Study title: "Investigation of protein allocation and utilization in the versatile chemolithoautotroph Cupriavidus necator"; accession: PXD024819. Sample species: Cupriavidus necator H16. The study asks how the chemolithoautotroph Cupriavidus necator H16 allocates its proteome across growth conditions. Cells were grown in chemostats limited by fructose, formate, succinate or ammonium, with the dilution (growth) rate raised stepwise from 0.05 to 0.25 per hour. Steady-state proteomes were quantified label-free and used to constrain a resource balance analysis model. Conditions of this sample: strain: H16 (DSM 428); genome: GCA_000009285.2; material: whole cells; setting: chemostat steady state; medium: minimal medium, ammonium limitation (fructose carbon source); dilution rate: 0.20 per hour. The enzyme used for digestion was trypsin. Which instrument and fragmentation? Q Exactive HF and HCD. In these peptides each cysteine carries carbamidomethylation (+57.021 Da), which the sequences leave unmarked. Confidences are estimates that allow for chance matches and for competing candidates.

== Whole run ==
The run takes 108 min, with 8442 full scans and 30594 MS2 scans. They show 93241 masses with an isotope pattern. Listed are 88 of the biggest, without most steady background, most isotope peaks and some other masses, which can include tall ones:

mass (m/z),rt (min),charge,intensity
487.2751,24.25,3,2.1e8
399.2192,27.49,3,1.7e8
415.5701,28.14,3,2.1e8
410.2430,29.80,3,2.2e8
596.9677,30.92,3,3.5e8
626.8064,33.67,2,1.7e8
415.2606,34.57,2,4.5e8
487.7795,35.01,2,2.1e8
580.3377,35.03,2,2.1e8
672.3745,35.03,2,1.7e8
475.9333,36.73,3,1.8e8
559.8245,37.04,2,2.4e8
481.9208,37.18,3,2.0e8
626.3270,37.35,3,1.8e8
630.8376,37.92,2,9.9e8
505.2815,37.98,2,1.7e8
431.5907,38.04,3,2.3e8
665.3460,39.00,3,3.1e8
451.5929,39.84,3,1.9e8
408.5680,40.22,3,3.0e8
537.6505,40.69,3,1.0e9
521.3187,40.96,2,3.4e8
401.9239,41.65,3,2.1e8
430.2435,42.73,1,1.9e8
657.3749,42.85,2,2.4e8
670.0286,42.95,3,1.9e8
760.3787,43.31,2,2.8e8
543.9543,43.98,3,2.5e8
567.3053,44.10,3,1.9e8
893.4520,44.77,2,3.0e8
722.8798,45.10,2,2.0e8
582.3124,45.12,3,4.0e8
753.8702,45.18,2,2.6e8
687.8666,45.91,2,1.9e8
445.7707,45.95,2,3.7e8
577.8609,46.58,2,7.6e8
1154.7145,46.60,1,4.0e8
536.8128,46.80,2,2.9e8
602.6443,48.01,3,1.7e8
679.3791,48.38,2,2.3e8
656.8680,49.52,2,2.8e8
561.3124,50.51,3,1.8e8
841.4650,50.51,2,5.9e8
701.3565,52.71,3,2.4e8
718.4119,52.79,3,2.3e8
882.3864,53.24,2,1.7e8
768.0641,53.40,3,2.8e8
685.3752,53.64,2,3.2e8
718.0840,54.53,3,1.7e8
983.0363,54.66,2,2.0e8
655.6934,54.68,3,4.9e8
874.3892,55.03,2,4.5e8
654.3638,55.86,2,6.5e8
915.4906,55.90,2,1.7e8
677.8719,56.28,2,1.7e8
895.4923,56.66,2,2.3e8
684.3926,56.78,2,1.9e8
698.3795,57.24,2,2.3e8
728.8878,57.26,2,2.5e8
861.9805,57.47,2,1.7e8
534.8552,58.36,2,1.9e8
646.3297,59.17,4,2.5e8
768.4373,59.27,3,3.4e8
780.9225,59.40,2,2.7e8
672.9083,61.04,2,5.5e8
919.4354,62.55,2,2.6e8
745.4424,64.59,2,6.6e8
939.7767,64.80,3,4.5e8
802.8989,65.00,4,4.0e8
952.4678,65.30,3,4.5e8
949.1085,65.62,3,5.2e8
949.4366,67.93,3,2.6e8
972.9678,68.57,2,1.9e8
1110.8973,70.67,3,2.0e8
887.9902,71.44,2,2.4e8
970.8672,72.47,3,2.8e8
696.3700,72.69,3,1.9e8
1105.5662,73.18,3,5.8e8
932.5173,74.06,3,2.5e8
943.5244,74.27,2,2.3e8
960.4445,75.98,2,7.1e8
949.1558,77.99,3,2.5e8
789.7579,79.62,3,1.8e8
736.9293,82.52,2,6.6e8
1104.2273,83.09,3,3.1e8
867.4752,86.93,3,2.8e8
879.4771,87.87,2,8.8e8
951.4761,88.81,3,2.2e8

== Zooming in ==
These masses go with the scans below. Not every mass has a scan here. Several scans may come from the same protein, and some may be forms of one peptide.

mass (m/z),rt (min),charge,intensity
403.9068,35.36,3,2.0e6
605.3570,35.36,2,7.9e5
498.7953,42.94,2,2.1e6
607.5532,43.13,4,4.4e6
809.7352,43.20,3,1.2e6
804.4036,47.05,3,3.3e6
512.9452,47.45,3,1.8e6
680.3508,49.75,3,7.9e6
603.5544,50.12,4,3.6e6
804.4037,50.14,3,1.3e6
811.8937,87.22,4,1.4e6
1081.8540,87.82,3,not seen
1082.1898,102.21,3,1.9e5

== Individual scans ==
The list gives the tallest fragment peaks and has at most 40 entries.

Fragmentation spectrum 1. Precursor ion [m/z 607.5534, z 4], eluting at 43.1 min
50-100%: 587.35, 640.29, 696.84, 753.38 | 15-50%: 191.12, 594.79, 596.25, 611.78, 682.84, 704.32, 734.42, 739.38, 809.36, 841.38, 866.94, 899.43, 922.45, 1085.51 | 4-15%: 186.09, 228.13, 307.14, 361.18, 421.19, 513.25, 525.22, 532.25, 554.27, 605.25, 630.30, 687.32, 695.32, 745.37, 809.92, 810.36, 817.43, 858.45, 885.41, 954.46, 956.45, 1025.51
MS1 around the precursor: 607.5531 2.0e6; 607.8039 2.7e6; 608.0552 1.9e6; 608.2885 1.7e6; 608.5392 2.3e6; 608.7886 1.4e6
Possible sequences:
#1 RRYPDASGGFN[Deamidated]GLILNVAM[Oxidation]ACK [98%]
Interpreted peaks: 228.13 internal LN, 307.14 y(2), 525.22 y(4), 532.25 y(5)-CH4SO, 554.27 b(10) 2+, 596.25 y(5), 611.78 b(11) 2+, 640.29 b(12) 2+, 695.32 y(6), 696.84 b(13) 2+, 745.37 y(7)-CH4SO, 753.38 b(14) 2+, 809.36 y(7), 809.92 b(15) 2+, 858.45 y(8)-CH4SO, 866.94 b(16) 2+, 922.45 y(8), 1025.51 b(19) 2+

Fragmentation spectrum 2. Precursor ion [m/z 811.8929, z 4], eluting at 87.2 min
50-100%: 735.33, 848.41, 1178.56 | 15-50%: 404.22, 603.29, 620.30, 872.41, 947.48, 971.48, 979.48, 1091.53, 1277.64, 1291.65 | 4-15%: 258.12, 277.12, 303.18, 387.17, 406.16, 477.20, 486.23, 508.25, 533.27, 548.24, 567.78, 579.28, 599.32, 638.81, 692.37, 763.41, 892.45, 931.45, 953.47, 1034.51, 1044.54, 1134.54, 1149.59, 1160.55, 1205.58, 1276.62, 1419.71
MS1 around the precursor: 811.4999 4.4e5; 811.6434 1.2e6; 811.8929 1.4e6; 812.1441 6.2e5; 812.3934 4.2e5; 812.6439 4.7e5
Possible sequences:
#1 WAEVLSADVYAAFEEAAQLSGSVLDSETGAR with an M+2 precursor [99%]
Interpreted peaks: 258.12 b(2), 277.12 internal FE, 303.18 y(3), 387.17 b(3), 404.22 y(4), 406.16 internal FEE, 477.20 internal AFEE, 486.23 b(4), 533.27 y(5), 599.32 b(5), 620.30 y(6), 735.33 y(7), 848.41 y(8), 872.41 b(8), 947.48 y(9), 953.47 b(9)-H2O, 971.48 b(9), 1034.51 y(10), 1091.53 y(11), 1134.54 b(10), 1160.55 y(12)-H2O, 1178.56 y(12), 1205.58 b(11), 1276.62 b(12), 1291.65 y(13), 1419.71 y(14)

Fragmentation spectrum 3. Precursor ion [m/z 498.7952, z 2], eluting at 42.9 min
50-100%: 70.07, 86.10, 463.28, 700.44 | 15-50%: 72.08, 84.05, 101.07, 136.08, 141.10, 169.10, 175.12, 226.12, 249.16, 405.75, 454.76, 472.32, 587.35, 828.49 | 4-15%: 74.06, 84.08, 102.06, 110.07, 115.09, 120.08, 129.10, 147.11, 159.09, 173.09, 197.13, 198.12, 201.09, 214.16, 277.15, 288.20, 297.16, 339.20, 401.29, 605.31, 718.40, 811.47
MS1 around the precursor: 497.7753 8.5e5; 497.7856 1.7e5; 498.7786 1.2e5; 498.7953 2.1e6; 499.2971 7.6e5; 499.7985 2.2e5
Possible sequences:
#1 APQIDALLR [99%]
Interpreted peaks: 70.07 imm(P), 84.05 imm(Q-NH3), 86.10 imm(L/I), 101.07 imm(Q), 141.10 a(2), 169.10 b(2), 175.12 y(1), 198.12 internal PQ-CO, 226.12 internal PQ, 288.20 y(2), 297.16 b(3), 339.20 internal PQI, 401.29 y(3), 405.75 y(7)-H2O 2+, 454.76 y(8)-NH3 2+, 463.28 y(8) 2+, 472.32 y(4), 587.35 y(5), 700.44 y(6), 811.47 y(7)-NH3, 828.49 y(7)

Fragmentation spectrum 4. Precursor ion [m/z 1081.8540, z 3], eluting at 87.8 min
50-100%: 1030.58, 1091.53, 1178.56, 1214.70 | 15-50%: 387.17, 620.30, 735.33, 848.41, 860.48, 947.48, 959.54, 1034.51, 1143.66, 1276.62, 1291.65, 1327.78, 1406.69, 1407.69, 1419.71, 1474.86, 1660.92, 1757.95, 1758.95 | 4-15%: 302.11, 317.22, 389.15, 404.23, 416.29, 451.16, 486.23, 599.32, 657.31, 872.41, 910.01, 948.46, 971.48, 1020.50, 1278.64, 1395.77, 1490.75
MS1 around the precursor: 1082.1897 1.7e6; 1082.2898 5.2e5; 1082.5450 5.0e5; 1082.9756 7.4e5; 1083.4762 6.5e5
Possible sequences:
#1 WAEVLSADVYAAFEEAAQLSGSVLDSETGAR with an M+1 precursor [99%]
Interpreted peaks: 387.17 b(3), 404.23 y(4), 486.23 b(4), 599.32 b(5), 620.30 y(6), 735.33 y(7), 848.41 y(8), 872.41 b(8), 947.48 y(9), 971.48 b(9), 1034.51 y(10), 1091.53 y(11), 1178.56 y(12), 1276.62 b(12), 1291.65 y(13), 1419.71 y(14), 1490.75 y(15)

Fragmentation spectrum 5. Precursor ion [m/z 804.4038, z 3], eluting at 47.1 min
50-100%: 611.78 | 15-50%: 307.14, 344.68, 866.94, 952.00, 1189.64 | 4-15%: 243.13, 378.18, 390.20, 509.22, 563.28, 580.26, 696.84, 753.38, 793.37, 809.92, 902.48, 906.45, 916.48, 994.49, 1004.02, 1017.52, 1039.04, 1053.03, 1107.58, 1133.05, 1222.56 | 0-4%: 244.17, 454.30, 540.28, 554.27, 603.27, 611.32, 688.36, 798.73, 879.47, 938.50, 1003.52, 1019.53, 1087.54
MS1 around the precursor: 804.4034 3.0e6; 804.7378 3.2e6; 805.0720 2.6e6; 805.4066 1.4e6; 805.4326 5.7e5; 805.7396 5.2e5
Compared with scan 1, this peptide measures about 15.99 Da lighter. Shared peaks include scan 1's b(10) 2+, b(11) 2+, b(13) 2+, b(14) 2+, b(15) 2+, b(16) 2+ and y(2). Moved by the same mass, divided by the ion's charge: that scan's b(19) 2+ to 1017.52, y(4) to 509.22, y(5) to 580.26, y(7) to 793.37, y(8) to 906.45.
Possible sequences:
#1 RRYPDASGGFN[Deamidated]GLILNVAMACK [99%]
Interpreted peaks: 307.14 y(2), 344.68 b(5) 2+, 378.18 y(3), 454.30 internal LILN, 509.22 y(4), 554.27 b(10) 2+, 580.26 y(5), 603.27 b(11)-NH3 2+, 611.78 b(11) 2+, 688.36 b(5), 696.84 b(13) 2+, 753.38 b(14) 2+, 793.37 y(7), 798.73 parent-NH3 3+, 809.92 b(15) 2+, 866.94 b(16) 2+, 906.45 y(8), 916.48 b(17) 2+, 952.00 b(18) 2+, 1017.52 b(19) 2+, 1019.53 y(9), 1053.03 b(20) 2+, 1133.05 b(21) 2+, 1189.64 y(11), 1222.56 b(11)

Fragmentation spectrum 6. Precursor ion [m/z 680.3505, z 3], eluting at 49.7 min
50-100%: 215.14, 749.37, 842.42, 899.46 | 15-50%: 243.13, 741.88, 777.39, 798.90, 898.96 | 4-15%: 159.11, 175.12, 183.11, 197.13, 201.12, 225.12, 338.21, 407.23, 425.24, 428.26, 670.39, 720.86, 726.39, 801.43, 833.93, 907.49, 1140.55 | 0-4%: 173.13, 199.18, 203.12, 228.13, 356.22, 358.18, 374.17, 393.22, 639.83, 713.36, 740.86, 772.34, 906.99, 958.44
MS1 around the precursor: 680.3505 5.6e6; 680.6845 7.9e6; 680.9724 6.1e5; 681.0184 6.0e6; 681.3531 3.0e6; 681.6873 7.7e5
Possible sequences:
#1 EILSVGGSRPAMDSFVAFR [99%]
Interpreted peaks: 173.13 internal LS-CO, 175.12 y(1), 183.11 internal LS-H2O, 201.12 internal LS, 215.14 a(2), 225.12 b(2)-H2O, 243.13 b(2), 338.21 b(3)-H2O, 356.22 b(3), 358.18 internal GGSR, 393.22 y(3), 425.24 b(4)-H2O, 720.86 y(13) 2+, 726.39 y(6), 740.86 y(14)-NH3 2+, 749.37 y(14) 2+, 798.90 y(15) 2+, 842.42 y(16) 2+, 898.96 y(17) 2+, 899.46 y(17) 2+ iso1, 1140.55 y(10)

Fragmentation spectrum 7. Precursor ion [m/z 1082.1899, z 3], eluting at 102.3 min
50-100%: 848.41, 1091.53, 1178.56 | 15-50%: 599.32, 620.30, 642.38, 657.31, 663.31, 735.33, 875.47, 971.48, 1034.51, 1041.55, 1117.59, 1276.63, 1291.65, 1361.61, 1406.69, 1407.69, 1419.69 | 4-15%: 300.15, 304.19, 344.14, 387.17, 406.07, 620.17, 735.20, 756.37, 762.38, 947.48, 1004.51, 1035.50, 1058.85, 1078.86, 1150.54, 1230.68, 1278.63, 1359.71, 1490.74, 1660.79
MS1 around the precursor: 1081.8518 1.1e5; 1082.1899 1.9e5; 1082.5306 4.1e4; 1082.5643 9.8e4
Possible sequences:
#1 WAEVLSADVYAAFEEAAQLSGSVLDSETGAR with an M+2 precursor [90%]
Interpreted peaks: 300.15 internal AEV, 387.17 b(3), 599.32 b(5), 620.30 y(6), 735.33 y(7), 848.41 y(8), 947.48 y(9), 971.48 b(9), 1034.51 y(10), 1091.53 y(11), 1178.56 y(12), 1276.63 b(12), 1291.65 y(13), 1419.69 y(14), 1490.74 y(15)

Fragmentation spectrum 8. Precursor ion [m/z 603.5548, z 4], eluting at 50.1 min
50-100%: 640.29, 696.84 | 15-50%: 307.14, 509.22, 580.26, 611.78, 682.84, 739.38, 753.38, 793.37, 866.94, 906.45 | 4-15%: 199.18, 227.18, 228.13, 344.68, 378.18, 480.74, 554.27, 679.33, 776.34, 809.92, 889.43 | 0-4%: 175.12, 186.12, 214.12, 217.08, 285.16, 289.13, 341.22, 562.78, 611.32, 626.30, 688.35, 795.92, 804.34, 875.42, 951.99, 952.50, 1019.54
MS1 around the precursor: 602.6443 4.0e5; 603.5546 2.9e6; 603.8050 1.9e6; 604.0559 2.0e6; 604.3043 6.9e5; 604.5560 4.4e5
Same neutral mass as scan 5, in a different charge state, but 3 min later. The peaks in common include that scan's b(18) 2+, y(2), y(3), y(4), y(5), y(7), y(8) and y(9).
Possible sequences:
#1 RRYPDASGGFN[Deamidated]GLILNVAMACK [99%]
Interpreted peaks: 186.12 internal NV-CO, 199.18 internal LI-CO, 214.12 internal NV, 227.18 internal LI, 228.13 internal LN, 285.16 internal NVA, 289.13 y(2)-H2O, 307.14 y(2), 341.22 internal ILN, 344.68 b(5) 2+, 378.18 y(3), 480.74 b(9) 2+, 509.22 y(4), 554.27 b(10) 2+, 580.26 y(5), 611.32 b(17) 3+, 611.78 b(11) 2+, 640.29 b(12) 2+, 679.33 y(6), 688.35 b(5), 696.84 b(13) 2+, 753.38 b(14) 2+, 776.34 y(7)-NH3, 793.37 y(7), 809.92 b(15) 2+, 866.94 b(16) 2+, 889.43 y(8)-NH3, 906.45 y(8), 951.99 b(18) 2+, 952.50 b(18) 2+ iso1, 1019.54 y(9)

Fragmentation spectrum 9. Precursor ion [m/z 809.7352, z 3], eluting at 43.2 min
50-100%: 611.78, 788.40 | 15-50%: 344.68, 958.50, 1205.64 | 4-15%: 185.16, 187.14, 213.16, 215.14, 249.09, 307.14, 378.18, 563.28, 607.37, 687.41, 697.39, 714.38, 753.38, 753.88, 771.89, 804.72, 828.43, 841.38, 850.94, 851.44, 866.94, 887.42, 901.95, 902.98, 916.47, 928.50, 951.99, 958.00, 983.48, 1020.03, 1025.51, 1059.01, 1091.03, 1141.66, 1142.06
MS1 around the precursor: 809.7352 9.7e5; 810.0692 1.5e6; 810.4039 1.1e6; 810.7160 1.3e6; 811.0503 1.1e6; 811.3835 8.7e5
Same neutral mass as scan 1, at another charge and at about the same time. Recurring here: scan 1's b(11) 2+, b(14) 2+, b(16) 2+, b(19) 2+ and y(2).
Possible sequences:
#1 RRYPDASGGFN[Deamidated]GLILNVAM[Oxidation]ACK [85%]
Interpreted peaks: 307.14 y(2), 344.68 b(5) 2+, 378.18 y(3), 611.78 b(11) 2+, 753.38 b(14) 2+, 753.88 b(14) 2+ iso1, 788.40 parent-CH4SO 3+, 866.94 b(16) 2+, 916.47 b(17) 2+, 951.99 b(18) 2+, 1025.51 b(19) 2+, 1205.64 y(11)

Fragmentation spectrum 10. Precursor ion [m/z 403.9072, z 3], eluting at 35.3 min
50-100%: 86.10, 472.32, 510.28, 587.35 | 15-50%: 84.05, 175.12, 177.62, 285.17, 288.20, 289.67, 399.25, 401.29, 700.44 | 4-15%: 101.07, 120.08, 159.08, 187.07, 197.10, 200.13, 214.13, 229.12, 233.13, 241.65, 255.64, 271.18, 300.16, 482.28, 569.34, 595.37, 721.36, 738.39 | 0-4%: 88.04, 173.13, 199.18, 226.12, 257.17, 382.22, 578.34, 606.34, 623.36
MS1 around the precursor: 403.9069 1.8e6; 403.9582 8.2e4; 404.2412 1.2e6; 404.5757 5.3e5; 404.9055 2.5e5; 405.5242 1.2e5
Relative to scan 3, this peptide measures about 213.12 Da heavier. Recurring here: scan 3's y(1), y(2), y(3), y(4), y(5) and y(6). Moved by the same mass: that scan's b(2) to 382.22 (b(4) here), b(3) to 510.28 (b(5) here).
Possible sequences:
#1 GRAPQIDALLR [99%]
Interpreted peaks: 84.05 imm(Q-NH3), 86.10 imm(L/I), 88.04 imm(D), 101.07 imm(Q), 159.08 internal DA-CO, 175.12 y(1), 187.07 internal DA, 197.10 b(2)-NH3, 214.13 b(2), 226.12 internal PQ, 229.12 internal ID, 255.64 b(5) 2+, 257.17 a(3), 271.18 y(2)-NH3, 285.17 b(3), 288.20 y(2), 300.16 internal IDA, 382.22 b(4), 401.29 y(3), 472.32 y(4), 482.28 a(5), 510.28 b(5), 569.34 y(5)-H2O, 587.35 y(5), 595.37 a(6), 606.34 b(6)-NH3, 623.36 b(6), 700.44 y(6), 721.36 b(7)-NH3, 738.39 b(7)

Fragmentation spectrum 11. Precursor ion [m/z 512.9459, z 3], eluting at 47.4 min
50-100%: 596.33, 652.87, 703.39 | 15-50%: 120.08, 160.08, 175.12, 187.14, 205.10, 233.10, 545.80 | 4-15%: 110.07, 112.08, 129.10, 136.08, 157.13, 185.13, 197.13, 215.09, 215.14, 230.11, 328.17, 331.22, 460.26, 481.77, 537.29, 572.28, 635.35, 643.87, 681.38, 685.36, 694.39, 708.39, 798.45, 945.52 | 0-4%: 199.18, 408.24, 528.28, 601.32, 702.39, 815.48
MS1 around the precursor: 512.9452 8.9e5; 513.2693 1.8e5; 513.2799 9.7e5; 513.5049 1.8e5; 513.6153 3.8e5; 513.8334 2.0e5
Possible sequences:
#1 MTLTQFLIEERR [99%]
Interpreted peaks: 120.08 imm(F), 175.12 y(1), 187.14 internal TL-CO, 197.13 internal TL-H2O, 205.10 a(2), 215.09 b(2)-H2O, 215.14 internal TL, 230.11 internal TQ, 233.10 b(2), 328.17 b(3)-H2O, 331.22 y(2), 408.24 y(6) 2+, 460.26 y(3), 481.77 y(7) 2+, 528.28 internal IEER, 537.29 y(8)-NH3 2+, 545.80 y(8) 2+, 572.28 y(4)-NH3, 596.33 y(9) 2+, 643.87 y(10)-H2O 2+, 652.87 y(10) 2+, 685.36 y(5)-NH3, 694.39 y(11)-H2O 2+, 702.39 y(5), 703.39 y(11) 2+, 798.45 y(6)-NH3, 815.48 y(6), 945.52 y(7)-NH3

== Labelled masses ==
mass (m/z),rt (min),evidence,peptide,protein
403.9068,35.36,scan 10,GRAPQIDALLR,dcp
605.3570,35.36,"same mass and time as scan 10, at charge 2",GRAPQIDALLR,dcp
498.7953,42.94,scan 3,APQIDALLR,dcp
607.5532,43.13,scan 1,RRYPDASGGFN[Deamidated]GLILNVAM[Oxidation]ACK,fbp2 (or a close relative)
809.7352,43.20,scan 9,RRYPDASGGFN[Deamidated]GLILNVAM[Oxidation]ACK,fbp2 (or a close relative)
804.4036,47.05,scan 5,RRYPDASGGFN[Deamidated]GLILNVAMACK,fbp2 (or a close relative)
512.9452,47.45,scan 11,MTLTQFLIEERR,fbp2 (or a close relative)
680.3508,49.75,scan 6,EILSVGGSRPAMDSFVAFR,dcp
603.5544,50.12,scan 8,RRYPDASGGFN[Deamidated]GLILNVAMACK,fbp2 (or a close relative)
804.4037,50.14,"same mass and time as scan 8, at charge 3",RRYPDASGGFN[Deamidated]GLILNVAMACK,fbp2 (or a close relative)
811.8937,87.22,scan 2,WAEVLSADVYAAFEEAAQLSGSVLDSETGAR with an M+2 precursor,dcp
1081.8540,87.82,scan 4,WAEVLSADVYAAFEEAAQLSGSVLDSETGAR with an M+1 precursor,dcp
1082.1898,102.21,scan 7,WAEVLSADVYAAFEEAAQLSGSVLDSETGAR with an M+2 precursor,dcp

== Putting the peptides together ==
- Scans 1, 5, 8, 9 and 11: 2 peptides of Fructose-1,6-bisphosphatase class 1 2 (fbp2, P19911). These scans cover residues 7-39 of its 364 residues. Each could also come from a close relative.
- Scans 2, 3, 4, 6, 7 and 10: 4 peptides of oligopeptidase A (dcp, Q0KBW6). These scans cover residues 625-655 and 659-688 of its 694 residues.